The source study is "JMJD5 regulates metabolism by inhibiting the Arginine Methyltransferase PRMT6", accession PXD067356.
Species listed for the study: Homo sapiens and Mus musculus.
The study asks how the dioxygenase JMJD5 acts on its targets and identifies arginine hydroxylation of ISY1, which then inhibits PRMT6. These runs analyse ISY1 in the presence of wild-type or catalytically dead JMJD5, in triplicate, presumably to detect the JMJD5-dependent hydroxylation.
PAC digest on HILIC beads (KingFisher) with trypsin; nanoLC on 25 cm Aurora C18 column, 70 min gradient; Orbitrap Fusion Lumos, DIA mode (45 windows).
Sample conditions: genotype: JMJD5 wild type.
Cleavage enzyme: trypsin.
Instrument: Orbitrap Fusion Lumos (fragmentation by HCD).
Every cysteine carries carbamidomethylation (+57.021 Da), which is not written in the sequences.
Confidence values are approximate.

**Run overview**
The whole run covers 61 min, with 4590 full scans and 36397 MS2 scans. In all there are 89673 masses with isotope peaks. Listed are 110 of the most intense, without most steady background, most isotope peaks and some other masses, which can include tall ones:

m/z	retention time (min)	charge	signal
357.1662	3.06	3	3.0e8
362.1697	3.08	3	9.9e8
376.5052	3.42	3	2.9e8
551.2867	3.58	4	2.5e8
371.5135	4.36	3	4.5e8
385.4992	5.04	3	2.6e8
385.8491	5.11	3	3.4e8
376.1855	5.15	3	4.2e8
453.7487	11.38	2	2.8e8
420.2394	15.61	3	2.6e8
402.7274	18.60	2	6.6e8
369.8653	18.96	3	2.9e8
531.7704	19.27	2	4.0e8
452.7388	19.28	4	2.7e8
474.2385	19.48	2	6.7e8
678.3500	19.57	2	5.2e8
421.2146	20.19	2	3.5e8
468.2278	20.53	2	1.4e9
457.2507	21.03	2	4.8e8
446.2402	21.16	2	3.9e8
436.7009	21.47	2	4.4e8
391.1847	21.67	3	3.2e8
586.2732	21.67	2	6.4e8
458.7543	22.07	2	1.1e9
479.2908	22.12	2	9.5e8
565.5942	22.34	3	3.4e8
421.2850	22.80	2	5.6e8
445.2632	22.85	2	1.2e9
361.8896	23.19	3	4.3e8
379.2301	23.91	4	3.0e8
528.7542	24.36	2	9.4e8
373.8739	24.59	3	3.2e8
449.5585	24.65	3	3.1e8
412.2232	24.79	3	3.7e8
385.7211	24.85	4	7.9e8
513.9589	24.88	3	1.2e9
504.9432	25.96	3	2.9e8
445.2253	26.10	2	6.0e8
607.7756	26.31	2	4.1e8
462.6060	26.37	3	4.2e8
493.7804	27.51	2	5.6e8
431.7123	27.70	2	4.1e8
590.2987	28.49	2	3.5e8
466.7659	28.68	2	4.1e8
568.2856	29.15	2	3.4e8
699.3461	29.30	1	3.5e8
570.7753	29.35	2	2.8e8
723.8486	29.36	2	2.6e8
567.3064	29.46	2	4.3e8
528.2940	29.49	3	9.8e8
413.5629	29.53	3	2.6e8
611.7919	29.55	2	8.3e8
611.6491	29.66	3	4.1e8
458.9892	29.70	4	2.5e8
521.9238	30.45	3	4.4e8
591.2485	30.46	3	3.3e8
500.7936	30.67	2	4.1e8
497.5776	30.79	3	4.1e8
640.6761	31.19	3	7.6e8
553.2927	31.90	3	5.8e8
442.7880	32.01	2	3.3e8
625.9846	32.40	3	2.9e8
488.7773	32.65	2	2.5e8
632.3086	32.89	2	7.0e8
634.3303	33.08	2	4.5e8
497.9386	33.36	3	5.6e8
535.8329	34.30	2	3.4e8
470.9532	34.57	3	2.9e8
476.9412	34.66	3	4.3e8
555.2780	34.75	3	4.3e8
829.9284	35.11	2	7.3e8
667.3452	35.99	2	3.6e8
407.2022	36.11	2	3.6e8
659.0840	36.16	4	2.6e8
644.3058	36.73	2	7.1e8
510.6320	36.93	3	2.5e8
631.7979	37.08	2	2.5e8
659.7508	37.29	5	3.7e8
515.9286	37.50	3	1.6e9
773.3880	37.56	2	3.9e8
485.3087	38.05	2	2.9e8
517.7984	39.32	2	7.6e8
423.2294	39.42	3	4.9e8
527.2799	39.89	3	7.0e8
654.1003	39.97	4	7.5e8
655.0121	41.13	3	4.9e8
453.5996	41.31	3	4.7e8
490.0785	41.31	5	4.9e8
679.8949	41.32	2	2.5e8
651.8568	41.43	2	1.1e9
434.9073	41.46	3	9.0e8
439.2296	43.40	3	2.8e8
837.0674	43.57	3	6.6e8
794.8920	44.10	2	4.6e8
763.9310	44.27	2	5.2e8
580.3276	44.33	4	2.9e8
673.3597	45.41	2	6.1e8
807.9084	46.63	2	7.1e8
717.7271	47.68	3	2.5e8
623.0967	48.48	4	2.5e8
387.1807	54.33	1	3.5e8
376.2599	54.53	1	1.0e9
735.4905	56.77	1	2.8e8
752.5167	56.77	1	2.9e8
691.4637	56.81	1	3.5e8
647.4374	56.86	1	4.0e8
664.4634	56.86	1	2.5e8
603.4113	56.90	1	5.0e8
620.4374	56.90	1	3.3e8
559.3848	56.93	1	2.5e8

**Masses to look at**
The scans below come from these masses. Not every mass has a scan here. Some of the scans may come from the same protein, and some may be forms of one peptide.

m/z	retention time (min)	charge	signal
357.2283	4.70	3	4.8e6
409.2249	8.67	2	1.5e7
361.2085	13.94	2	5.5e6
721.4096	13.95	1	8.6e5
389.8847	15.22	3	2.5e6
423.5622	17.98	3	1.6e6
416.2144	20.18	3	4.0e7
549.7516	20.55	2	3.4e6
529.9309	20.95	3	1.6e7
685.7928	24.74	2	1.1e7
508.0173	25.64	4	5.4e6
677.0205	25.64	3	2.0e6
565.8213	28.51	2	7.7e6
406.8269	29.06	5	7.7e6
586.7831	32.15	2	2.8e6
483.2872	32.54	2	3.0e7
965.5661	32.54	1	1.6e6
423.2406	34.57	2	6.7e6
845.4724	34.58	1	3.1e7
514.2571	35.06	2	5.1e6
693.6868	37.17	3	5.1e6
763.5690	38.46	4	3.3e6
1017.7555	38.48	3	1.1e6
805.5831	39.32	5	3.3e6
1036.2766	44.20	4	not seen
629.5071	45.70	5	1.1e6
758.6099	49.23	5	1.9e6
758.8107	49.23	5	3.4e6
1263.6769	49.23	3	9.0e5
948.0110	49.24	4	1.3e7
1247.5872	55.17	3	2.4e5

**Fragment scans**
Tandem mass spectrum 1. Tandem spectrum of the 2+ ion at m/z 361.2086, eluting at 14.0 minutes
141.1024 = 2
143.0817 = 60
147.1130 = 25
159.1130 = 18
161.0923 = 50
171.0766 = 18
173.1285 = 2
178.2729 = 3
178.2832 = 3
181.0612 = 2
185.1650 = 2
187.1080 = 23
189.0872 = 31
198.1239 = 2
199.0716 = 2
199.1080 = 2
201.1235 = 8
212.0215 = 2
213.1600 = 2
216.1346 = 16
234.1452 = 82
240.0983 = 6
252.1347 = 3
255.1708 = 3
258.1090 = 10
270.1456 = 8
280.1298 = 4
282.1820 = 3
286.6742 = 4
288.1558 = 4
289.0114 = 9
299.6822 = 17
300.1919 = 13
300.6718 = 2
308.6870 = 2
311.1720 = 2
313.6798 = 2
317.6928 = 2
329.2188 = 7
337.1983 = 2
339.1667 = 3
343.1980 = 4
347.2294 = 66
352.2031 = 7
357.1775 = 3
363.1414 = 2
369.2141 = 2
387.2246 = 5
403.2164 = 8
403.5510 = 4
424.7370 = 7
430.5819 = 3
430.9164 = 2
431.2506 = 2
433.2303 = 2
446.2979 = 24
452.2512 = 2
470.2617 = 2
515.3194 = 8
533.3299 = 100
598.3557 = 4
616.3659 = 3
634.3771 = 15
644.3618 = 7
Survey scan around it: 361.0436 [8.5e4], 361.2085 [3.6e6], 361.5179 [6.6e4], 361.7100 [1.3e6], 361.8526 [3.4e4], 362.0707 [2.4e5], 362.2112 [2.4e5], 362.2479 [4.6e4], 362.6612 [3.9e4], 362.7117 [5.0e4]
Marked peaks:
y1+: 147.1130
int. SV-CO: 159.1130
a2+: 161.0923
b2-H2O+: 171.0766
int. LS-CO: 173.1285
int. VL-CO: 185.1650
int. SV: 187.1080
b2+: 189.0872
int. LS: 201.1235
int. VL: 213.1600
y2-H2O+: 216.1346
y2+: 234.1452
b3-H2O+: 258.1090
int. TSV-H2O: 270.1456
int. SVL-H2O: 282.1820
int. TSV: 288.1558
int. SVL: 300.1919
y6-H2O++: 308.6870
y6++: 317.6928
y3-H2O+: 329.2188
y3+: 347.2294
p-H2O++: 352.2031
b4-H2O+: 357.1775
int. SVLS: 387.2246
y4+: 446.2979
b5-H2O+: 470.2617
y5-H2O+: 515.3194
y5+: 533.3299
y6-H2O+: 616.3659
y6+: 634.3771
Candidate: STSVLSK [99%]

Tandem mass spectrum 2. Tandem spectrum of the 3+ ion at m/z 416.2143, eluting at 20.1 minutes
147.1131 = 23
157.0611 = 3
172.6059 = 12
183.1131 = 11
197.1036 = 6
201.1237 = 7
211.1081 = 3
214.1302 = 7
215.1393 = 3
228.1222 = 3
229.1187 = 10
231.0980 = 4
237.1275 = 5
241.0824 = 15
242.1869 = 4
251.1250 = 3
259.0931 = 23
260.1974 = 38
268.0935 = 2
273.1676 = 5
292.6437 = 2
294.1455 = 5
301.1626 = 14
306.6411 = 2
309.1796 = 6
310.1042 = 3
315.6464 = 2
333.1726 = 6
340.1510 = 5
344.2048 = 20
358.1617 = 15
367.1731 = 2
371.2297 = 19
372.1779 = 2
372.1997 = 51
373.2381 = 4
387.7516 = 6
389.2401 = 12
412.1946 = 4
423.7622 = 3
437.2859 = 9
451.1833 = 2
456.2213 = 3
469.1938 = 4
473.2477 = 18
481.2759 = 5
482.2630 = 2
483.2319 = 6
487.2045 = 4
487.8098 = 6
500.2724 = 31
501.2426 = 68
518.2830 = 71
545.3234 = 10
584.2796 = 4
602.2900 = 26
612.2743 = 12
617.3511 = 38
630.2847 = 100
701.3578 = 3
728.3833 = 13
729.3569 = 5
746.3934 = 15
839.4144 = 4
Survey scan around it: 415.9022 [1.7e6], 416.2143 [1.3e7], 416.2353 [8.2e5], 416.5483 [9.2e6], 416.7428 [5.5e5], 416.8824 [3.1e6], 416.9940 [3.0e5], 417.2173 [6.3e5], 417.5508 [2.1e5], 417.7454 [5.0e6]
Marked peaks:
y1+: 147.1131
b2-NH3+: 197.1036
int. EV-CO: 201.1237
int. EV-H2O: 211.1081
b2+: 214.1302
int. EV: 229.1187
int. EE-CO: 231.0980
int. EE-H2O: 241.0824
y2-H2O+: 242.1869
b5++: 251.1250
int. EE: 259.0931
y2+: 260.1974
a3+: 273.1676
b3+: 301.1626
b6-H2O++: 306.6411
y5++: 309.1796
b6++: 315.6464
int. EEV-H2O: 340.1510
a4+: 344.2048
int. EEV: 358.1617
y3-H2O+: 371.2297
int. EEI: 372.1779
b4+: 372.1997
y3+: 389.2401
a5+: 473.2477
b5-H2O+: 483.2319
int. EEVE: 487.2045
y4-H2O+: 500.2724
b5+: 501.2426
y4+: 518.2830
a6+: 602.2900
b6-H2O+: 612.2743
y5+: 617.3511
b6+: 630.2847
a7+: 701.3578
y6-H2O+: 728.3833
b7+: 729.3569
y6+: 746.3934
Candidate: GRSAEEVEEIK [99%]

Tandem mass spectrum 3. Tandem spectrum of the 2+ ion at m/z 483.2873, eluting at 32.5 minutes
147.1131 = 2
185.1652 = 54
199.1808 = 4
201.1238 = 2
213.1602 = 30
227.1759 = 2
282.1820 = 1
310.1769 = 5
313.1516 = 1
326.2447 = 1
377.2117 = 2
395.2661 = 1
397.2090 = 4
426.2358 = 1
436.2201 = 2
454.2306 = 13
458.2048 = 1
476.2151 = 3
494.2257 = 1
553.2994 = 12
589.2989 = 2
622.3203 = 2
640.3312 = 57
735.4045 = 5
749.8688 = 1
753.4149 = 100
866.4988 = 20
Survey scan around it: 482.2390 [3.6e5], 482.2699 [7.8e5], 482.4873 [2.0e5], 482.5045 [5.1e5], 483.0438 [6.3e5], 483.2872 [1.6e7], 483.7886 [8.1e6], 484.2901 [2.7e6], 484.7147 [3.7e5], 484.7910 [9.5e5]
Marked peaks:
y1+: 147.1131
a2+: 185.1652
int. LI-CO: 199.1808
int. IS: 201.1238
b2+: 213.1602
int. LI: 227.1759
y2+: 310.1769
b3+: 326.2447
y7++: 377.2117
b4-H2O+: 395.2661
y3+: 397.2090
y4-H2O+: 436.2201
y4+: 454.2306
y5+: 553.2994
y6-H2O+: 622.3203
y6+: 640.3312
y7-H2O+: 735.4045
y7+: 753.4149
y8+: 866.4988
Candidate: VLISVGSYK [99%]

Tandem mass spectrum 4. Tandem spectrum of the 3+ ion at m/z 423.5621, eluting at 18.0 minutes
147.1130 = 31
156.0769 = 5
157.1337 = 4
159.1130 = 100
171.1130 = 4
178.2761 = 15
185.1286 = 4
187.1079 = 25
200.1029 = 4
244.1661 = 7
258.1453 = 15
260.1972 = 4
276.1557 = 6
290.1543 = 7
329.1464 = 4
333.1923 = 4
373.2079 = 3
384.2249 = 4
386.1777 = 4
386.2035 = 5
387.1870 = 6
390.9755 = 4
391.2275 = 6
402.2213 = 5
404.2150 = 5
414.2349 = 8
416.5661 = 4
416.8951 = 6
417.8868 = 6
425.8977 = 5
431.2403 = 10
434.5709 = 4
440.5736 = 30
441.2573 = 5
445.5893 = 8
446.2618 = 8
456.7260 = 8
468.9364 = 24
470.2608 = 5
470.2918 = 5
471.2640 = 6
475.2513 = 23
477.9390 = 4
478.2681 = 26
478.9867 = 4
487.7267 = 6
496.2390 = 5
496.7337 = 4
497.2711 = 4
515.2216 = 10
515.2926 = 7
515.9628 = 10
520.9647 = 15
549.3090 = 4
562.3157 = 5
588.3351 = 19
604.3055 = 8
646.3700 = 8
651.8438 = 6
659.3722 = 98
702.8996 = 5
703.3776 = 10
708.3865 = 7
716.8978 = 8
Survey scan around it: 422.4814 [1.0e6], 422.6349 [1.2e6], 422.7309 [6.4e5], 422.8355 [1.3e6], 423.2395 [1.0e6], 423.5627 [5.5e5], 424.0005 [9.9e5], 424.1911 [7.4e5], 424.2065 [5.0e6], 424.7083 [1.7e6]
Marked peaks:
y1+: 147.1130
y2+: 260.1972
p-NH3+++: 417.8868
b3+: 441.2573
b9-H2O++: 496.2390
b9-NH3++: 496.7337
y10++: 549.3090
y6+: 562.3157
Candidate: (+43.01)-QIRHESGASIK [35%]; RLGGSRDPGPEK [10%]

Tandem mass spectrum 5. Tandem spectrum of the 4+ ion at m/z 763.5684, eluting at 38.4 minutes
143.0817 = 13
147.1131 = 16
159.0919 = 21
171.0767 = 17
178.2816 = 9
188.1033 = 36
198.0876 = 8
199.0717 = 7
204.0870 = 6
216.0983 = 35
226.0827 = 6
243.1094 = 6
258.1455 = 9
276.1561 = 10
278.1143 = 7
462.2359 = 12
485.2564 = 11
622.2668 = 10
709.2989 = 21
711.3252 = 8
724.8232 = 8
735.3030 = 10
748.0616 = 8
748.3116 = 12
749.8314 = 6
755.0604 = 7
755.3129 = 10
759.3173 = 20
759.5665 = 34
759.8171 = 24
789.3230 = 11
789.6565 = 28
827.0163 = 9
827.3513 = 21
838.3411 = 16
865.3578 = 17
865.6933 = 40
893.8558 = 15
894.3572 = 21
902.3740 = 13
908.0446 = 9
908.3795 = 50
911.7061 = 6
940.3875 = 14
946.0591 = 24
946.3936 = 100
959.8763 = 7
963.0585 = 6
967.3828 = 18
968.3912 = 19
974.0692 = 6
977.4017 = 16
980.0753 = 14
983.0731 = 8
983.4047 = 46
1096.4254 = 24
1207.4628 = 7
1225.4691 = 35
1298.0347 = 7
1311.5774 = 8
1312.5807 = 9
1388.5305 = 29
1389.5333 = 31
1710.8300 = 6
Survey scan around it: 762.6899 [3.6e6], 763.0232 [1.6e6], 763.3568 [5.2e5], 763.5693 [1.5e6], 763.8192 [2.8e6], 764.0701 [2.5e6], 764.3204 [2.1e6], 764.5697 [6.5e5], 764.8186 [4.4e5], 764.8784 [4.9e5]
Marked peaks:
y1+: 147.1131
imm(W): 159.0919
a2+: 188.1033
b2-H2O+: 198.0876
b2-NH3+: 199.0717
b2+: 216.0983
y2-H2O+: 258.1455
y2+: 276.1561
y3+: 462.2359
y4+: 622.2668
y5+: 709.2989
p-NH3++++: 759.3173
p-NH3++++ isotope: 759.5665
p-NH3++++ 2nd isotope: 759.8171
y18+++: 789.3230
y18+++ isotope: 789.6565
y19+++: 827.0163
y19+++ isotope: 827.3513
y6+: 838.3411
y14++: 893.8558
y14++ isotope: 894.3572
y21+++: 908.0446
y22+++: 946.0591
y7+: 967.3828
y7+ isotope: 968.3912
y8+: 1096.4254
y9-H2O+: 1207.4628
y9+: 1225.4691
y10+: 1388.5305
y10+ isotope: 1389.5333
Candidate: NTNQDIYREMGFGHYEEEESCWEK [99%]

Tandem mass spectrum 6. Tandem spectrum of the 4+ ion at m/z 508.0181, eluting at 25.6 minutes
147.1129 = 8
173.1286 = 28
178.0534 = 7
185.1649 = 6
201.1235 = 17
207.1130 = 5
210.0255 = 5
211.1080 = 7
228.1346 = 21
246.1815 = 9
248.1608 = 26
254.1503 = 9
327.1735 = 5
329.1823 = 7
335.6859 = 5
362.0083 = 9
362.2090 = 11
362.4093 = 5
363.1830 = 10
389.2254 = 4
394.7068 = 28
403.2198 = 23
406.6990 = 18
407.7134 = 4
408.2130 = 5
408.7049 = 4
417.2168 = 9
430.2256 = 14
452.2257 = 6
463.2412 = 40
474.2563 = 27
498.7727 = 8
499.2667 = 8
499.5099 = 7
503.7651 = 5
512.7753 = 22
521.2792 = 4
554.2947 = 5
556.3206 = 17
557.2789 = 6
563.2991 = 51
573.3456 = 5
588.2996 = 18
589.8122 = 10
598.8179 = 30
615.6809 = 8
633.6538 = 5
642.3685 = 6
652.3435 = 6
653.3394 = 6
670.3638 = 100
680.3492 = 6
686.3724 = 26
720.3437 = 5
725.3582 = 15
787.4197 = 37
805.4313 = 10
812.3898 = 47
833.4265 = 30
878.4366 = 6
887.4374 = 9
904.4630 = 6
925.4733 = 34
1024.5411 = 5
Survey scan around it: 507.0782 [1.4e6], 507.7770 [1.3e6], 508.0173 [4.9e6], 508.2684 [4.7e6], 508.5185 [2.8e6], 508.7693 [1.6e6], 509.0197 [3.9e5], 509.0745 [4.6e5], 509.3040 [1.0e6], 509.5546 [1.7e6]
Marked peaks:
y1+: 147.1129
int. TV-CO: 173.1286
int. TV: 201.1235
y2+: 248.1608
b7-NH3++: 327.1735
b7++: 335.6859
y6++: 363.1830
y7++: 406.6990
b8-H2O++: 408.2130
b8-NH3++: 408.7049
b8++: 417.2168
int. ISHN: 452.2257
y8++: 463.2412
y4+: 474.2563
p-NH3++++: 503.7651
y9++: 512.7753
y10-H2O++: 554.2947
b6+: 556.3206
y10++: 563.2991
y5+: 588.2996
y11-H2O++: 589.8122
y11++: 598.8179
a7+: 642.3685
b7-NH3+: 653.3394
b7+: 670.3638
y12++: 680.3492
y6+: 725.3582
a8+: 805.4313
y7+: 812.3898
b8+: 833.4265
b9-NH3+: 887.4374
b9+: 904.4630
y8+: 925.4733
y9+: 1024.5411
Candidate: LARASGNYATVISHNPETK [99%]

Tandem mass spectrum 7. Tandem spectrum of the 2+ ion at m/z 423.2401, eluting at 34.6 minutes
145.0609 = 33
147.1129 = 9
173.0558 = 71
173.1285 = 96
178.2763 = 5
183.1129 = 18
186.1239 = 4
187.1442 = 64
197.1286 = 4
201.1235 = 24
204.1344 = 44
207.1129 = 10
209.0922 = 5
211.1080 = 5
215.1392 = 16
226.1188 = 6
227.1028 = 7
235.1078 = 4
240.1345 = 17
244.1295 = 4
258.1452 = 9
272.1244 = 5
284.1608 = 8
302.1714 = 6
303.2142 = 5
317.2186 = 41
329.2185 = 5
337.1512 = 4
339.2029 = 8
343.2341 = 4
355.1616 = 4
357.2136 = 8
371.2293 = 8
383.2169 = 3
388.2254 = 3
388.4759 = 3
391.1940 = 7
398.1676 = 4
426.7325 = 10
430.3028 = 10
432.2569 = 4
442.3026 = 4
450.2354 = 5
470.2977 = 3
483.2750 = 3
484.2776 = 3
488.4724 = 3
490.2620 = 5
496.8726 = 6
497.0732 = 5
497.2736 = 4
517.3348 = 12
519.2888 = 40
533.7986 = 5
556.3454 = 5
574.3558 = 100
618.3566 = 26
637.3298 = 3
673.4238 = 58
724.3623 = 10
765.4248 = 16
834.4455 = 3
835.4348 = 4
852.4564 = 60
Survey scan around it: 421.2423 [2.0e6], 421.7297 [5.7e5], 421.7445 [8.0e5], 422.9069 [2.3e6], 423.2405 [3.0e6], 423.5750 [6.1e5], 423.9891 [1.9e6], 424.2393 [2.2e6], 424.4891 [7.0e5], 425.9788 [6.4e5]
Marked peaks:
a1+: 145.0609
y1+: 147.1129
b1+: 173.0558
int. SI-CO: 173.1285
int. SI-H2O: 183.1129
y2-H2O+: 186.1239
int. SI: 201.1235
y2+: 204.1344
int. GSI-H2O: 240.1345
a2+: 244.1295
int. GSI: 258.1452
b2+: 272.1244
y3+: 317.2186
int. VGSI: 357.2136
int. GSII: 371.2293
b4-H2O+: 398.1676
y4+: 430.3028
y5+: 517.3348
y6-H2O+: 556.3454
y6+: 574.3558
y7+: 673.4238
Candidate: (+43.01)-EVGSIIGK [90%]

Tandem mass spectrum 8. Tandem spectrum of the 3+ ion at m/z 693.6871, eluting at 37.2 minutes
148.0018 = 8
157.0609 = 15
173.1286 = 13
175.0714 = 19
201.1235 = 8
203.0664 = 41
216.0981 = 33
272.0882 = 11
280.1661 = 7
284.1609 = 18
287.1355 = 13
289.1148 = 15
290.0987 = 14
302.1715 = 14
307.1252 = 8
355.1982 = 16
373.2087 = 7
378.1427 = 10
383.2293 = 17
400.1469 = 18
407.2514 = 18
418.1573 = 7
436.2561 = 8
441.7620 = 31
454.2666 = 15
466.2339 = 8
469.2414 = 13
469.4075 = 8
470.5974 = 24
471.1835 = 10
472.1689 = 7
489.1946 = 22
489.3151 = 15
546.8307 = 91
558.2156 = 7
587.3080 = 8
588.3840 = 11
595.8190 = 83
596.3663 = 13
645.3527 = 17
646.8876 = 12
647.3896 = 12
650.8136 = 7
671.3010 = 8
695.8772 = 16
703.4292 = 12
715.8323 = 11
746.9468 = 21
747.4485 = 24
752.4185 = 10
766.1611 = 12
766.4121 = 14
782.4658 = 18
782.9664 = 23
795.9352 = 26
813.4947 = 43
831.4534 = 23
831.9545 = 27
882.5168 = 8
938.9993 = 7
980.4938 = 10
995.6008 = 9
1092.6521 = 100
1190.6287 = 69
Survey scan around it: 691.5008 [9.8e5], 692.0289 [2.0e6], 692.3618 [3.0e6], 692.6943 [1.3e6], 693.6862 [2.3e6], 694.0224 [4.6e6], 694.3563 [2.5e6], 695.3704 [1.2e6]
Marked peaks:
int. SL-CO: 173.1286
a2+: 175.0714
int. SL: 201.1235
b2+: 203.0664
int. SQ: 216.0981
b3-H2O+: 272.0882
int. SLT-H2O: 284.1609
int. SQA: 287.1355
b3+: 290.0987
int. SLT: 302.1715
int. ASLT: 373.2087
int. PLS(+79.97): 378.1427
b4-H2O+: 400.1469
y7++: 407.2514
b4+: 418.1573
y8-H3PO4++: 441.7620
b5-H2O+: 471.1835
b5-NH3+: 472.1689
b5+: 489.1946
y4+: 489.3151
y10-H3PO4++: 546.8307
b6-H2O+: 558.2156
y10-NH3++: 587.3080
y5+: 588.3840
y10++: 595.8190
y11-H3PO4++: 596.3663
y11++: 645.3527
y12-H3PO4++: 646.8876
y12-H3PO4++ isotope: 647.3896
b7-H2O+: 671.3010
y12++: 695.8772
y13-H3PO4++: 703.4292
y14-H3PO4++: 746.9468
y14-H3PO4++ isotope: 747.4485
y13++: 752.4185
y15-H3PO4++: 782.4658
y15-H3PO4++ isotope: 782.9664
y14++: 795.9352
y7+: 813.4947
y15++: 831.4534
y15++ isotope: 831.9545
y8-H3PO4+: 882.5168
y17++: 938.9993
y8+: 980.4938
y9-H3PO4+: 995.6008
y10-H3PO4+: 1092.6521
y10+: 1190.6287
Candidate: SDSQASLTVPLS(+79.97)PQVVRSK [99%]

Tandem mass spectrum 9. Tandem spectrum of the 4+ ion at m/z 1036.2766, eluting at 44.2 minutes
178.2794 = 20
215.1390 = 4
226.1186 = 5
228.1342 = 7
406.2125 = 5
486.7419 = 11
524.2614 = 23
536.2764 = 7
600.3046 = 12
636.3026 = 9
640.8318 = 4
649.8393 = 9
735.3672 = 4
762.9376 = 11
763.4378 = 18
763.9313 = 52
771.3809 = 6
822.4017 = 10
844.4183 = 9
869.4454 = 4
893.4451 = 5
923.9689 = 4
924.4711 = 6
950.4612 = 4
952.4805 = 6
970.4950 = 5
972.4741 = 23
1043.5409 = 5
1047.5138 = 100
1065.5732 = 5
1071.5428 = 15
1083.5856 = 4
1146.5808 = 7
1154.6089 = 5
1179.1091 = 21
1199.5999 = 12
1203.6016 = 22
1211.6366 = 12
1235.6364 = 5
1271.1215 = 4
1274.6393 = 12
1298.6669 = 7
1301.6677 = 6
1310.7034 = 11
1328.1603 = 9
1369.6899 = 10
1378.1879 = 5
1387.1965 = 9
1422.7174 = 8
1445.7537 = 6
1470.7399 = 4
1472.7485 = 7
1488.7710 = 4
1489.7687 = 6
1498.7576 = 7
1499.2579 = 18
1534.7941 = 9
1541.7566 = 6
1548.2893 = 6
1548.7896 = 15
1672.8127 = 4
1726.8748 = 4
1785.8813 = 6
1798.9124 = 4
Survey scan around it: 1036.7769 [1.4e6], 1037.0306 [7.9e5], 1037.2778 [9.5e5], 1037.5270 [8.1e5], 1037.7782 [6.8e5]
Marked peaks:
a2+: 215.1390
int. PQ: 226.1186
int. QV: 228.1342
y3+: 406.2125
b9++: 486.7419
y9++: 524.2614
b10++: 536.2764
b11++: 600.3046
y5+: 636.3026
b12-H2O++: 640.8318
b12++: 649.8393
y6+: 735.3672
b15++: 771.3809
y7+: 822.4017
b8+: 844.4183
b17++: 893.4451
y8+: 950.4612
b9+: 972.4741
a10+: 1043.5409
y9+: 1047.5138
b10+: 1071.5428
y10+: 1146.5808
y22++: 1179.1091
b11+: 1199.5999
y11+: 1203.6016
b24++: 1271.1215
y12+: 1274.6393
b12+: 1298.6669
b26++: 1378.1879
y26++: 1387.1965
y27++: 1422.7174
y14+: 1488.7710
y14+ isotope: 1489.7687
b29++: 1498.7576
b29++ isotope: 1499.2579
b15+: 1541.7566
b30++: 1548.2893
b30++ isotope: 1548.7896
b17+: 1785.8813
y35-H2O++: 1798.9124
Candidate: EIRESTGAQVQVAGDMLPNSTERAITIAGVPQSVTECVK [98%]

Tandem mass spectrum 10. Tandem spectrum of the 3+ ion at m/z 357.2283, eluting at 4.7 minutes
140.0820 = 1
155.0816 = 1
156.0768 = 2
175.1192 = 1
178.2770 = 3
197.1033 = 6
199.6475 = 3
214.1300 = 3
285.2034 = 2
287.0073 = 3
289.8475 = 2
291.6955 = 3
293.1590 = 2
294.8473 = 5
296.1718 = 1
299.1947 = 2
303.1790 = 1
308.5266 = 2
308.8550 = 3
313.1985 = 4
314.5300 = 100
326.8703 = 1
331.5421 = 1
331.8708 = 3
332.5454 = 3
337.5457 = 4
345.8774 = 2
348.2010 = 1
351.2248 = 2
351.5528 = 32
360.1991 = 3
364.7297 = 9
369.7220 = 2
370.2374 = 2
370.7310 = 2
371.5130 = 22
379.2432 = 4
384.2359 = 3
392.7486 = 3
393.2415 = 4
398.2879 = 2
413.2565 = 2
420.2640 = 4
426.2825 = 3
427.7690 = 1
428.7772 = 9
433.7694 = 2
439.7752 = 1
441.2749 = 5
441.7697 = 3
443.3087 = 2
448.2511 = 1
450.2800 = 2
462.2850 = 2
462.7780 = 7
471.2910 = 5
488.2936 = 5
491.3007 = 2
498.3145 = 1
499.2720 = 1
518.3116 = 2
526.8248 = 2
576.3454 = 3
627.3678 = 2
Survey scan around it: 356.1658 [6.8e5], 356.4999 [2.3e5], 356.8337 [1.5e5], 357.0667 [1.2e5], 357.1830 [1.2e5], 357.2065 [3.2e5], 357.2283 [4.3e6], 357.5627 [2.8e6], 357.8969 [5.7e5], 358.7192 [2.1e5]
Marked peaks:
b2-NH3+: 197.1033
b2+: 214.1300
a3+: 285.2034
b5++: 291.6955
b3-NH3+: 296.1718
b3+: 313.1985
p-H2O+++: 351.2248
p-NH3+++: 351.5528
y6-NH3++: 370.7310
y6++: 379.2432
b7++: 384.2359
a4+: 398.2879
y7-NH3++: 420.2640
b4+: 426.2825
y7++: 428.7772
b8++: 462.2850
y4+: 488.2936
y8-NH3++: 498.3145
y5-NH3+: 627.3678
Candidate: GRVIRGQRK [99%]

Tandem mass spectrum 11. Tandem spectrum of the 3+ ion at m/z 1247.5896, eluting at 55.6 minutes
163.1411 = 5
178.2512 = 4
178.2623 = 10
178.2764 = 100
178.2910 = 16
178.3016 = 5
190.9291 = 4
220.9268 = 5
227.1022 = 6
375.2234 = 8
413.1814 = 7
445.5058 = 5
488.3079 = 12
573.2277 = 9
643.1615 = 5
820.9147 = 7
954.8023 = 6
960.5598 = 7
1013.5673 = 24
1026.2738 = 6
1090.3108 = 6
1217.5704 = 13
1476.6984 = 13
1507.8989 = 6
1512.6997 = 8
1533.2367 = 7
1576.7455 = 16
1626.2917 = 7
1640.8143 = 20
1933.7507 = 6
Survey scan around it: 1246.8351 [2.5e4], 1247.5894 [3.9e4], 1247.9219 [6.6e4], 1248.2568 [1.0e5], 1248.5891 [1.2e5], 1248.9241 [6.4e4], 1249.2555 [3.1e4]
Marked peaks: none made
Candidate: not identified

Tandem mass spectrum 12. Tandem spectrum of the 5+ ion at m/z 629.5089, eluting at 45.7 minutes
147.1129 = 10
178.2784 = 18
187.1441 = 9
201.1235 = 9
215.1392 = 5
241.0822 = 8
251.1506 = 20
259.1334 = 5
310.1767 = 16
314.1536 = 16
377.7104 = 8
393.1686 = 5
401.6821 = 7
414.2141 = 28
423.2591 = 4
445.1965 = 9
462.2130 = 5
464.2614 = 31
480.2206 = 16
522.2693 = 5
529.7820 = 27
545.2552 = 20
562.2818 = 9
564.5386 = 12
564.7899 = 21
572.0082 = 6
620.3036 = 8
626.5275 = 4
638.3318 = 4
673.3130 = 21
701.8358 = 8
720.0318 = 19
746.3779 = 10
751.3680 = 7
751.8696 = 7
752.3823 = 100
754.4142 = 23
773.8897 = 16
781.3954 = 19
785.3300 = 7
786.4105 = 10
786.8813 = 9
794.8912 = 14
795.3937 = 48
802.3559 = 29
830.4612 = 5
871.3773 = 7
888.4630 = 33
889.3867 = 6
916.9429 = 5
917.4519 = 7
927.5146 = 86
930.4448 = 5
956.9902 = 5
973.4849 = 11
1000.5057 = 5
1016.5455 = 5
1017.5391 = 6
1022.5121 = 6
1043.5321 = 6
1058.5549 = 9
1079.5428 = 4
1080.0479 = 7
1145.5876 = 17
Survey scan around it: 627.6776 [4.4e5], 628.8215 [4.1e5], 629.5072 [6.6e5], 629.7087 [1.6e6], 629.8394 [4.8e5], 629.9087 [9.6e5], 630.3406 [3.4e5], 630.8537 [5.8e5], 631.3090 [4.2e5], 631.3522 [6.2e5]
Marked peaks:
y1+: 147.1129
b2+: 251.1506
y2+: 310.1767
y6++: 377.7104
b6-NH3++: 393.1686
b6++: 401.6821
b3+: 414.2141
y3+: 423.2591
b7++: 445.1965
int. PGTSH: 480.2206
b4+: 545.2552
y15+++: 638.3318
b5+: 673.3130
y18+++: 720.0318
y19+++: 752.3823
y6+: 754.4142
y20+++: 781.3954
b6-NH3+: 785.3300
b6+: 802.3559
b7-H2O+: 871.3773
y14++: 888.4630
b7+: 889.3867
y15++: 956.9902
y16++: 1000.5057
y8+: 1016.5455
y18++: 1079.5428
y18++ isotope: 1080.0479
Candidate: LHYMQESPGTSHPMLRFDYVPSFLYK [99%]

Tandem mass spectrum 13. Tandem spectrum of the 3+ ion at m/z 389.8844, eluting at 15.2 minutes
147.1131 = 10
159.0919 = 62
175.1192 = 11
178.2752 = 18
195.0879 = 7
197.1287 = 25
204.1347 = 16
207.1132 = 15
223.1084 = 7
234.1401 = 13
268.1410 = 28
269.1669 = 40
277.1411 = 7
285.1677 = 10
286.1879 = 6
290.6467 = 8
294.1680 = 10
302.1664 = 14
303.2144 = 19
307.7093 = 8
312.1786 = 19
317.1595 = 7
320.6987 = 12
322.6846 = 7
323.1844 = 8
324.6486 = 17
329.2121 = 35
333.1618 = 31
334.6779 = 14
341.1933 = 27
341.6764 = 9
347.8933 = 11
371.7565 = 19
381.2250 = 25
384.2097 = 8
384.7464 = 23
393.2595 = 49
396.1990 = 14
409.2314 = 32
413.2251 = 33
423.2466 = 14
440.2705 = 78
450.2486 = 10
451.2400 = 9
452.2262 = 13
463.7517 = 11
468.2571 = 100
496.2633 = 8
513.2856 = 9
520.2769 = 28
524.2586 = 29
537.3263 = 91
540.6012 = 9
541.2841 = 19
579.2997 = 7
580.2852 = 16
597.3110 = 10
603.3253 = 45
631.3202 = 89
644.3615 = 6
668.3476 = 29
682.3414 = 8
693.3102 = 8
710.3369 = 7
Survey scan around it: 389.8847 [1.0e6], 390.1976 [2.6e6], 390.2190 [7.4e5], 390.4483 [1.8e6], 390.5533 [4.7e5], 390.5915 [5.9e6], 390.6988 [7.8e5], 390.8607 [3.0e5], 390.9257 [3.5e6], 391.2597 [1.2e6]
Marked peaks:
y1+: 147.1131
a2+: 197.1287
b2-H2O+: 207.1132
y4++: 269.1669
y2-NH3+: 286.1879
y2+: 303.2144
b3+: 381.2250
p-NH3+++: 384.2097
y3-NH3+: 423.2466
y3+: 440.2705
b4-H2O+: 450.2486
y7-NH3++: 463.7517
b4+: 468.2571
y4+: 537.3263
a5+: 603.3253
b5+: 631.3202
Candidate: (-17.03)-QIRSYPHRK [99%]
Probable co-eluting peptide: QRQQWYAQQHGK, charge 4, m/z 390.20; its peaks: y2+ 204.1347, b2+ 285.1677, y3+ 341.1933, b3+ 413.2251, b4+ 541.2841, y5+ 597.3110, y6+ 668.3476

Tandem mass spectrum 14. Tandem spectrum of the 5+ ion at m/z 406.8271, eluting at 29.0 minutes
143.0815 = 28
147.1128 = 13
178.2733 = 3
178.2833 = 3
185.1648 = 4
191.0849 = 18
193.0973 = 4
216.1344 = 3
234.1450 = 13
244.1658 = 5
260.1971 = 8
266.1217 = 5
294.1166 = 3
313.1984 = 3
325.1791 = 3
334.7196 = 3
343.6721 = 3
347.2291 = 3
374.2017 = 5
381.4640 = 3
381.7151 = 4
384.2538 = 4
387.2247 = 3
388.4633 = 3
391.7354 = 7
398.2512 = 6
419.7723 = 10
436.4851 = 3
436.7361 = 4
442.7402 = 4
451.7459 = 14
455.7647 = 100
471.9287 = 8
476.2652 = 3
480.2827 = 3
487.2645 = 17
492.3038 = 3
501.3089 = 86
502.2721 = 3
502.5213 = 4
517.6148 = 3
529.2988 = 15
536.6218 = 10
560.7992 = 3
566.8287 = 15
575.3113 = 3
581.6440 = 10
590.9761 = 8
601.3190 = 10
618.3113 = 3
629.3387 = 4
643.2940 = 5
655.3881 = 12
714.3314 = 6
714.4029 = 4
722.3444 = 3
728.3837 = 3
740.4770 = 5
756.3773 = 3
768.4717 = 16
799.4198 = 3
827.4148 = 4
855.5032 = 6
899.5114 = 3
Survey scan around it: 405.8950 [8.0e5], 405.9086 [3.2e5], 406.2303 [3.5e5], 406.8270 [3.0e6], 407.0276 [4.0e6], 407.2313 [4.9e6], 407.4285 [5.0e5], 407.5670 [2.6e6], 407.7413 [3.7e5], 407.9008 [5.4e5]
Marked peaks:
int. AA: 143.0815
y1+: 147.1128
y2+: 260.1971
b6++: 313.1984
y8+++: 325.1791
y9+++: 374.2017
y6++: 387.2247
b8++: 398.2512
y7-H2O++: 442.7402
y7++: 451.7459
b9++: 455.7647
b13+++: 471.9287
y4+: 480.2827
y8++: 487.2645
b14+++: 517.6148
b10++: 529.2988
b15+++: 536.6218
y9++: 560.7992
b16+++: 590.9761
y10++: 618.3113
b12++: 629.3387
Candidate: GAARLRAVDFAERHGYIK [99%]

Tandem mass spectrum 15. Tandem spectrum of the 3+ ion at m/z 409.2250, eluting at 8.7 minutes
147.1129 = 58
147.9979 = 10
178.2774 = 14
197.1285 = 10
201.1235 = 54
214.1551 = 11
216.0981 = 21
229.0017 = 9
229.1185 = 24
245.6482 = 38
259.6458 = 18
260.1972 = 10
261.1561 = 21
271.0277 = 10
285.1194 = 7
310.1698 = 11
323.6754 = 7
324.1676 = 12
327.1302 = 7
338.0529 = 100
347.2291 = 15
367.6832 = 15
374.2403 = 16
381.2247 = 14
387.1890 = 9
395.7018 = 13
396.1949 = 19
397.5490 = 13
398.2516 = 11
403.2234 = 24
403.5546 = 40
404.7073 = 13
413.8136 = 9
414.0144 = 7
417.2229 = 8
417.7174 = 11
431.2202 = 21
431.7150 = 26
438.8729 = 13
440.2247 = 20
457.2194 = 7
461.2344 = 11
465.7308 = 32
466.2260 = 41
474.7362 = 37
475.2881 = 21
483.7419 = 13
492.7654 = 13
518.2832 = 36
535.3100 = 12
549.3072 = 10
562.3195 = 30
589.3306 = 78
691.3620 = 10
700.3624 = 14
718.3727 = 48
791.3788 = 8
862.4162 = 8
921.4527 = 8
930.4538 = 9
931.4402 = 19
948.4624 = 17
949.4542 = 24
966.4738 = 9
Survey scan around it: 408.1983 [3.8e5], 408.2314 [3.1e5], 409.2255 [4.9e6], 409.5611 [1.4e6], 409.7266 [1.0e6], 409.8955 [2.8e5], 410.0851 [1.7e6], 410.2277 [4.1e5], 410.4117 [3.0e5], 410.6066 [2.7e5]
Marked peaks:
y1+: 147.1129
y4-NH3++: 201.1235
a2+: 214.1551
int. SGA: 216.0981
b4-NH3++: 259.6458
y2+: 260.1972
b5-H2O++: 323.6754
b5-NH3++: 324.1676
y3+: 347.2291
b6-NH3++: 367.6832
b3-NH3+: 381.2247
b7-H2O++: 395.7018
b7-NH3++: 396.1949
b3+: 398.2516
p-H2O+++: 403.2234
p-NH3+++: 403.5546
b7++: 404.7073
b8-H2O++: 431.2202
b8-NH3++: 431.7150
b8++: 440.2247
b9-H2O++: 474.7362
y5+: 475.2881
b9++: 483.7419
y9++: 492.7654
b4-NH3+: 518.2832
b4+: 535.3100
y10++: 549.3072
y6+: 562.3195
y7+: 691.3620
b7-NH3+: 791.3788
b8-NH3+: 862.4162
b9-H2O+: 948.4624
b9-NH3+: 949.4542
b9+: 966.4738
Candidate: QIRHESGASIK [99%]

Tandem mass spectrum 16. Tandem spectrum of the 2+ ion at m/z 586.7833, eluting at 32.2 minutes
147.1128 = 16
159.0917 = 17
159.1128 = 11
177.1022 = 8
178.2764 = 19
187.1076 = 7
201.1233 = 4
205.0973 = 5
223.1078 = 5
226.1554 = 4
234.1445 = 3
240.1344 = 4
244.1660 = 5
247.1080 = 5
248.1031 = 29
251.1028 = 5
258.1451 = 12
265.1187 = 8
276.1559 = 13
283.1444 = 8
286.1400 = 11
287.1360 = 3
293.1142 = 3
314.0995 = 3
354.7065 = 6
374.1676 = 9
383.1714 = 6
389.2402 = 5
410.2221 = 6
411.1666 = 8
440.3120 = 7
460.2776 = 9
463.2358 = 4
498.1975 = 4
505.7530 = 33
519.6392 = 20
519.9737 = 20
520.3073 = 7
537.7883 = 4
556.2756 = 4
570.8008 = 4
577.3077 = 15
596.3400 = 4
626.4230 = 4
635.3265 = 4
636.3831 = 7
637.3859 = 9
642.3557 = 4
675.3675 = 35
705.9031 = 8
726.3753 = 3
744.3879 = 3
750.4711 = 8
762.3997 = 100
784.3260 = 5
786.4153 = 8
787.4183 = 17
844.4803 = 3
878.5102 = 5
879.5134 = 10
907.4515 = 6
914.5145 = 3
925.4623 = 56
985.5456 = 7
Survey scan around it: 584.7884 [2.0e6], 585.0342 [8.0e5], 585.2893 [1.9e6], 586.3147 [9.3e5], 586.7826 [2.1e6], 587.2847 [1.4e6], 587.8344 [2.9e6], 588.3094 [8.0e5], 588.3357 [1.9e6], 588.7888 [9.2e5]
Marked peaks:
y1+: 147.1128
int. YS-CO: 223.1078
b2+: 248.1031
int. YS: 251.1028
y2-H2O+: 258.1451
y2+: 276.1559
int. SQA: 287.1360
int. SSQA: 374.1676
a3+: 383.1714
y3+: 389.2402
b3+: 411.1666
y4+: 460.2776
y8++: 463.2358
b4+: 498.1975
y6+: 675.3675
y7-H2O+: 744.3879
y7+: 762.3997
b7+: 784.3260
y8-H2O+: 907.4515
y8+: 925.4623
Candidate: (+43.01)-GFYSSQAIEK [80%]

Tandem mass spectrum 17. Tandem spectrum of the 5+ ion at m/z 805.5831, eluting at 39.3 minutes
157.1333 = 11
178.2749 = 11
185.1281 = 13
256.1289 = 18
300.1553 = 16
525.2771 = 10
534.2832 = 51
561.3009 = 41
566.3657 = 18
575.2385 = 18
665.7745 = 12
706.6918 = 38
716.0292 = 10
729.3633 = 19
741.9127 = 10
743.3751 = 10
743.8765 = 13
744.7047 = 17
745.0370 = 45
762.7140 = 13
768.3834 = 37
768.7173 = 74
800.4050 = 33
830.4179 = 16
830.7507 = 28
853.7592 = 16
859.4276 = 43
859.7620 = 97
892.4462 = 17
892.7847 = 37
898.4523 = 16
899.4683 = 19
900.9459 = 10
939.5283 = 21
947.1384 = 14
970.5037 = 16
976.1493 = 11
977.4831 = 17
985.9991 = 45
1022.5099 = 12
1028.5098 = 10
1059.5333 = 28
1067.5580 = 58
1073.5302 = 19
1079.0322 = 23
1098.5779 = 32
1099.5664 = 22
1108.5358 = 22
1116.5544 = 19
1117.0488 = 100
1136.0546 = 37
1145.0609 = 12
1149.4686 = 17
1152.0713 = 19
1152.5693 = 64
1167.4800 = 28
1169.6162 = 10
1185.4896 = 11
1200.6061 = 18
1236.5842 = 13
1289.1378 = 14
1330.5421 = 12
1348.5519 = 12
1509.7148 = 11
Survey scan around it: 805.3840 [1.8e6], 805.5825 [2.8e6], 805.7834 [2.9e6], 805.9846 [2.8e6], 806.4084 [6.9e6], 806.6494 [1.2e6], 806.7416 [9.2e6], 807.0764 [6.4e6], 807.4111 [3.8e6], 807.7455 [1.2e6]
Marked peaks:
int. PSA: 256.1289
y10-H2O++: 525.2771
y10++: 534.2832
y6+: 729.3633
y14++: 743.3751
y14++ isotope: 743.8765
y21+++: 744.7047
y21+++ isotope: 745.0370
y22+++: 768.3834
y22+++ isotope: 768.7173
y24+++: 830.4179
y24+++ isotope: 830.7507
y25+++: 859.4276
y25+++ isotope: 859.7620
y26+++: 892.4462
y26+++ isotope: 892.7847
y8+: 899.4683
y9+: 970.5037
y19++: 1022.5099
y10+: 1067.5580
y21++: 1116.5544
y21++ isotope: 1117.0488
y22++: 1152.0713
y22++ isotope: 1152.5693
b11-H2O+: 1167.4800
b11+: 1185.4896
b12-H2O+: 1330.5421
b12+: 1348.5519
Candidate: TSLDNYSDTTSYVSSVASTSSDRIPSAYPAGLSSDRHK selected as M+1 [90%]

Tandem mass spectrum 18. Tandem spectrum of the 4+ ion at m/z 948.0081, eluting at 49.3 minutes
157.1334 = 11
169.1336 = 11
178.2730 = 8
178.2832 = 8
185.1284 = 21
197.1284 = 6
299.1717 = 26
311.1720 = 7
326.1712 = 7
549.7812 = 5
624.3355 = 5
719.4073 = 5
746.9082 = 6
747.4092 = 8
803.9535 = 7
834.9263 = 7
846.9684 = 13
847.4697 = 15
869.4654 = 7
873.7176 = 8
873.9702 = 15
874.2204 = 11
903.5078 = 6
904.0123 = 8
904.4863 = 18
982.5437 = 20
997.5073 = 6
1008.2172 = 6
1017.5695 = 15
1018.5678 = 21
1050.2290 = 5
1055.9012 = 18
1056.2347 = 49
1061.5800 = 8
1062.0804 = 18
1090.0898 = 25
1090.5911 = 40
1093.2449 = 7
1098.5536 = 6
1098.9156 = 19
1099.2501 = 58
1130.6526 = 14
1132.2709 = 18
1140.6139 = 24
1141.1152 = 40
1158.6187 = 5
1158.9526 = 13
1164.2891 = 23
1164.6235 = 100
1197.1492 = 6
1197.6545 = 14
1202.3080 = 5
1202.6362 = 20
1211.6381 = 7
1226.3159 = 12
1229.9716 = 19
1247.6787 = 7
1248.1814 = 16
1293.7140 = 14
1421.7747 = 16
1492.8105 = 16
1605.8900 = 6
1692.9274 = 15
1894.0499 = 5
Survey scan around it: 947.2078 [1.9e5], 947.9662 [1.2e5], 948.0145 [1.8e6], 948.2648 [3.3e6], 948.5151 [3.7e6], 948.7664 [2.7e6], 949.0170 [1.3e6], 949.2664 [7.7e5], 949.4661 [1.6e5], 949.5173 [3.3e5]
Marked peaks:
a2+: 157.1334
b2+: 185.1284
b3+: 299.1717
int. NPV: 311.1720
int. PVE: 326.1712
b6+: 624.3355
y6+: 719.4073
y13++: 746.9082
y13++ isotope: 747.4092
y15++: 846.9684
y15++ isotope: 847.4697
y16++: 903.5078
y16++ isotope: 904.0123
y8+: 904.4863
y18++: 982.5437
y9+: 1017.5695
y31+++: 1055.9012
y31+++ isotope: 1056.2347
y20++: 1061.5800
y20++ isotope: 1062.0804
y21++: 1090.0898
y21++ isotope: 1090.5911
y32+++: 1098.9156
y32+++ isotope: 1099.2501
y10+: 1130.6526
y22++: 1140.6139
y22++ isotope: 1141.1152
y34+++: 1164.2891
y23++: 1197.1492
y23++ isotope: 1197.6545
y35+++: 1202.3080
y35+++ isotope: 1202.6362
y24++: 1247.6787
y24++ isotope: 1248.1814
y11+: 1293.7140
y12+: 1421.7747
y13+: 1492.8105
y14+: 1605.8900
y15+: 1692.9274
Candidate: IANPVEGSSGRQVTITGSAASISLAQYLINARLSSEK [99%]

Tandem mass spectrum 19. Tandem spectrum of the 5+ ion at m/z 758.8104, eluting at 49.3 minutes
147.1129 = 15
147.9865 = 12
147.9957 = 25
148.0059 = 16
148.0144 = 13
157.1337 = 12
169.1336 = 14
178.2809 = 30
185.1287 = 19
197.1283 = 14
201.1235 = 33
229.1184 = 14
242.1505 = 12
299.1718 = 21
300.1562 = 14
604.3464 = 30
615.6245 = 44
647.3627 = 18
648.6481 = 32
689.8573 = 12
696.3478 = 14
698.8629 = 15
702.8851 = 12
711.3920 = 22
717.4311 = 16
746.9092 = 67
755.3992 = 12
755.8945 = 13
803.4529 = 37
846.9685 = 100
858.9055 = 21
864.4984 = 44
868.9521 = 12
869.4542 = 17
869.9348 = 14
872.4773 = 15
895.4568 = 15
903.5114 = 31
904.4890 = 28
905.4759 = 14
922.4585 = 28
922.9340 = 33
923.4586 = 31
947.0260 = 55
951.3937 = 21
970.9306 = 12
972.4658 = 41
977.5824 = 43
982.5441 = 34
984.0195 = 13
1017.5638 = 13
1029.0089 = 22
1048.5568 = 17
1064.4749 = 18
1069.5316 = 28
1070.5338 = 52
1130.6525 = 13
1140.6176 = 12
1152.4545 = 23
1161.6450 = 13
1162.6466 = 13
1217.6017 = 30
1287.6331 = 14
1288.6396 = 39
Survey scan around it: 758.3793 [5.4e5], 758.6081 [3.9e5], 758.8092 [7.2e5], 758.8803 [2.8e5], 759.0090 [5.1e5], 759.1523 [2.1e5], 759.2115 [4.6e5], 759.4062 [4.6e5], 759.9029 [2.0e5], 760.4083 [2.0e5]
Marked peaks:
y1+: 147.1129
a2+: 157.1337
b2+: 185.1287
b3+: 299.1718
y11++: 647.3627
b14-H2O++: 689.8573
b14++: 698.8629
y12-NH3++: 702.8851
y12++: 711.3920
y13++: 746.9092
b15++: 755.3992
b15++ isotope: 755.8945
y14++: 803.4529
y15++: 846.9685
b18-H2O++: 868.9521
b18-H2O++ isotope: 869.4542
y16++: 903.5114
y8+: 904.4890
y17++: 947.0260
y18++: 982.5441
y9+: 1017.5638
y10+: 1130.6525
y22++: 1140.6176
Candidate: IANPVEGSSGRQVTITGSAASISLAQYLINARLSSEK selected as M+1 [90%]

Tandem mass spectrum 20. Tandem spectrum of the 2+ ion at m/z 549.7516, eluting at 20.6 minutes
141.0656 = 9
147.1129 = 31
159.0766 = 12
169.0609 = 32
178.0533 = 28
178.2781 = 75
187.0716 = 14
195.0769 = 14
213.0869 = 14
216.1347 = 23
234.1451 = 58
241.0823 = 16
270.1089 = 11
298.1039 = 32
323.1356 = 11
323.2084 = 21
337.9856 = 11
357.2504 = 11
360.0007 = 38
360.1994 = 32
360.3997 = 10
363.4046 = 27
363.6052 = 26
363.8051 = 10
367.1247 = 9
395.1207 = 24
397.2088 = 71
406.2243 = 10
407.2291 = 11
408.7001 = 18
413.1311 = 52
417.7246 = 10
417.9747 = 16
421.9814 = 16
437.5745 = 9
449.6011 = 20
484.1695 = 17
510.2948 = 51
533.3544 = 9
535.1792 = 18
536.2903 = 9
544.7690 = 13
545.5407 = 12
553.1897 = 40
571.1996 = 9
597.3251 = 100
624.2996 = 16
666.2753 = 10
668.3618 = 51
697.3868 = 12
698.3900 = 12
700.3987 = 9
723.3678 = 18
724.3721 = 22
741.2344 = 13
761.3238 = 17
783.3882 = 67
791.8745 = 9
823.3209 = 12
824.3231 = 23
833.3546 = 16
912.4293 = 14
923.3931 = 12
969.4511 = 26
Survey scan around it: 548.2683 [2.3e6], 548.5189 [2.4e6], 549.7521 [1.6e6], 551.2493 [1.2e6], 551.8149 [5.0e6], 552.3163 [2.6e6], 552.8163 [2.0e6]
Marked peaks:
y1+: 147.1129
a2+: 159.0766
b2-H2O+: 169.0609
b2+: 187.0716
y2-H2O+: 216.1347
y2+: 234.1451
b3-H2O+: 298.1039
y3+: 397.2088
b4-H2O+: 413.1311
b5-H2O+: 484.1695
y4+: 510.2948
b6-H2O+: 571.1996
y5+: 597.3251
y6+: 668.3618
y7+: 783.3882
y8+: 912.4293
y9+: 969.4511
Candidate: EGEDASLYSK [99%]

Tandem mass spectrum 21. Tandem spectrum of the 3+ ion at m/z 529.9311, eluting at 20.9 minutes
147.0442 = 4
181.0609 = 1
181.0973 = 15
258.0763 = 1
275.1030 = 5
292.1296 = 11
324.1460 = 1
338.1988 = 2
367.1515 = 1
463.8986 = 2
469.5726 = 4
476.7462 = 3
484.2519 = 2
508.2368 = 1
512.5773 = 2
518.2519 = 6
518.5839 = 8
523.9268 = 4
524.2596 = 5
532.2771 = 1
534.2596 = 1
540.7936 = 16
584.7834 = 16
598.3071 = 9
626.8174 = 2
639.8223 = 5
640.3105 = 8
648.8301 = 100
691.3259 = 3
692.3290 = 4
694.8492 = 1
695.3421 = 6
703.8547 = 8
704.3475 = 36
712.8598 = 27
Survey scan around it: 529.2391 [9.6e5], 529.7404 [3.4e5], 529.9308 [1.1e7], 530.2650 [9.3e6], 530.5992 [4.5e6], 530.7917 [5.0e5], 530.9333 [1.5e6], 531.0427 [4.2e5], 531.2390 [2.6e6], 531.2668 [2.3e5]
Marked peaks:
b2-NH3+: 275.1030
b2+: 292.1296
y5++: 338.1988
y7++: 484.2519
p-H2O+++: 523.9268
p-NH3+++: 524.2596
y8-NH3++: 532.2771
y8++: 540.7936
y9++: 598.3071
y10-H2O++: 639.8223
y10++: 648.8301
y11-H2O++: 703.8547
y11-NH3++: 704.3475
y11++: 712.8598
Candidate: YQTDLYERERSK [99%]

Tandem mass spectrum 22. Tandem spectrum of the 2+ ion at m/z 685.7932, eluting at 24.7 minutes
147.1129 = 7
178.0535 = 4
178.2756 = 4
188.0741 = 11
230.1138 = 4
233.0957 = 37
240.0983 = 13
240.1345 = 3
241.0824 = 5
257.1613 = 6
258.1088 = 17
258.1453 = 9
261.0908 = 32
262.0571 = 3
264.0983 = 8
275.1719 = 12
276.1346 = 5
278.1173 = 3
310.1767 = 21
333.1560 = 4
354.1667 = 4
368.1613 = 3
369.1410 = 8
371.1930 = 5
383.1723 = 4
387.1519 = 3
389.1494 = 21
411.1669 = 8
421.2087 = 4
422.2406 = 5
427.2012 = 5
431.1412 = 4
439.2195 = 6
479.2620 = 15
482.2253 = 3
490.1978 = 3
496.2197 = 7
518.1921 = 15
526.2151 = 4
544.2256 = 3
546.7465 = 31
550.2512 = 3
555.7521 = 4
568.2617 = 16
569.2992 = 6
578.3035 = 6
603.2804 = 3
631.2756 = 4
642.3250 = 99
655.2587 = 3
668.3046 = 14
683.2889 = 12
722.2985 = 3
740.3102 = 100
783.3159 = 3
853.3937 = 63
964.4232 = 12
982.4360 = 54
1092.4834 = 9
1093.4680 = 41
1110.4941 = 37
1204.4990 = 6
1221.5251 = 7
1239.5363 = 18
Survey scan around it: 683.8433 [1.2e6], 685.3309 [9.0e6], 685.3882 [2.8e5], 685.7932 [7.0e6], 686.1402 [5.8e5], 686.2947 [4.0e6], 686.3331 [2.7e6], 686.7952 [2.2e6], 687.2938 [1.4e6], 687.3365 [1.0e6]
Marked peaks:
y1+: 147.1129
int. EQ-CO: 230.1138
a2+: 233.0957
int. EQ-H2O: 240.0983
int. EQ: 258.1088
b2+: 261.0908
y2+: 310.1767
int. EQE-H2O: 369.1410
int. QEL: 371.1930
int. EQE: 387.1519
b3+: 389.1494
y3-H2O+: 421.2087
y7++: 427.2012
int. GDEE: 431.1412
y3+: 439.2195
a4+: 490.1978
b4+: 518.1921
y9-H2O++: 546.7465
y4-H2O+: 550.2512
y9++: 555.7521
y4+: 568.2617
a5+: 603.2804
b5+: 631.2756
y5+: 683.2889
y6-H2O+: 722.2985
y6+: 740.3102
y7+: 853.3937
y8-H2O+: 964.4232
y8+: 982.4360
y9-H2O+: 1092.4834
y9-NH3+: 1093.4680
y9+: 1110.4941
y10-H2O+: 1221.5251
y10+: 1239.5363
Candidate: MEQELGDEEYK [99%]

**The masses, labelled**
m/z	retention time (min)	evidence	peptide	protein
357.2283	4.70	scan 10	GRVIRGQRK	RPL8
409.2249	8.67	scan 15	QIRHESGASIK	HNRNPK
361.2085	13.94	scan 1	STSVLSK	SMCR8
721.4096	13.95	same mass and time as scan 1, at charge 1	STSVLSK	SMCR8
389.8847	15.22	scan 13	(-17.03)-QIRSYPHRK	SMCR8
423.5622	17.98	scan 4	(+43.01)-QIRHESGASIK (only a guess)	HNRNPK, if the peptide is right
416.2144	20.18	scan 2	GRSAEEVEEIK	PPIL4
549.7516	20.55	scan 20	EGEDASLYSK	TTLL5
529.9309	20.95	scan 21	YQTDLYERERSK	PPIL4
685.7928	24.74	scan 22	MEQELGDEEYK	SMCR8
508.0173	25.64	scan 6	LARASGNYATVISHNPETK	RPL8
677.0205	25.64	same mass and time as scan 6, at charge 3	LARASGNYATVISHNPETK	RPL8
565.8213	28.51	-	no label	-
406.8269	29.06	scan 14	GAARLRAVDFAERHGYIK	RPL8
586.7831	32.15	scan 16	(+43.01)-GFYSSQAIEK (uncertain)	SMCR8, if the peptide is right
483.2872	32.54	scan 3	VLISVGSYK	SMCR8
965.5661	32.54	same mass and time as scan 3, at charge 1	VLISVGSYK	SMCR8
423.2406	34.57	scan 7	(+43.01)-EVGSIIGK	PCBP1 (or a close relative)
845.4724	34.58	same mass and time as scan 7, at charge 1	(+43.01)-EVGSIIGK	PCBP1 (or a close relative)
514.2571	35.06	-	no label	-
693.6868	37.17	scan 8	SDSQASLTVPLS(+79.97)PQVVRSK	SMCR8
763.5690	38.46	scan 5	NTNQDIYREMGFGHYEEEESCWEK	PPIL4
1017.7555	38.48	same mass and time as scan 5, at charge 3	NTNQDIYREMGFGHYEEEESCWEK	PPIL4
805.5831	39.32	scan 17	TSLDNYSDTTSYVSSVASTSSDRIPSAYPAGLSSDRHK selected as M+1	SMCR8
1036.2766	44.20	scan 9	EIRESTGAQVQVAGDMLPNSTERAITIAGVPQSVTECVK	PCBP1
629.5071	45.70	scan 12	LHYMQESPGTSHPMLRFDYVPSFLYK	SMCR8
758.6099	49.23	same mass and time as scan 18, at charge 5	IANPVEGSSGRQVTITGSAASISLAQYLINARLSSEK	PCBP1
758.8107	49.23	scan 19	IANPVEGSSGRQVTITGSAASISLAQYLINARLSSEK selected as M+1	PCBP1
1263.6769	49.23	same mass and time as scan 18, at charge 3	IANPVEGSSGRQVTITGSAASISLAQYLINARLSSEK	PCBP1
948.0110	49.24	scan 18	IANPVEGSSGRQVTITGSAASISLAQYLINARLSSEK	PCBP1
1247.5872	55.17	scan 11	no label	-

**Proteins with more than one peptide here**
- Scans 1, 3, 8, 12, 13, 17 and 22: 7 peptides of Guanine nucleotide exchange protein SMCR8 (SMCR8, Q8TEV9). These scans cover residues 252-260, 411-419, 429-439, 480-505, 666-703 and 911-936 of its 937 residues. Scan 16 may belong here too.
- Scans 2, 5 and 21: 3 peptides of Peptidyl-prolyl cis-trans isomerase-like 4 (PPIL4, Q8WUA2). These scans cover residues 202-212, 406-429 and 461-472 of its 492 residues.
- Scans 6, 10 and 14: 3 peptides of Large ribosomal subunit protein uL2 (RPL8, P62917). These scans cover residues 2-10, 25-42 and 126-144 of its 257 residues.
- Scans 7, 9, 18 and 19: 3 peptides of Poly(rC)-binding protein 1 (PCBP1, Q15365). These scans cover residues 24-31, 122-160 and 315-351 of its 356 residues. 1 of the peptides could also come from a close relative.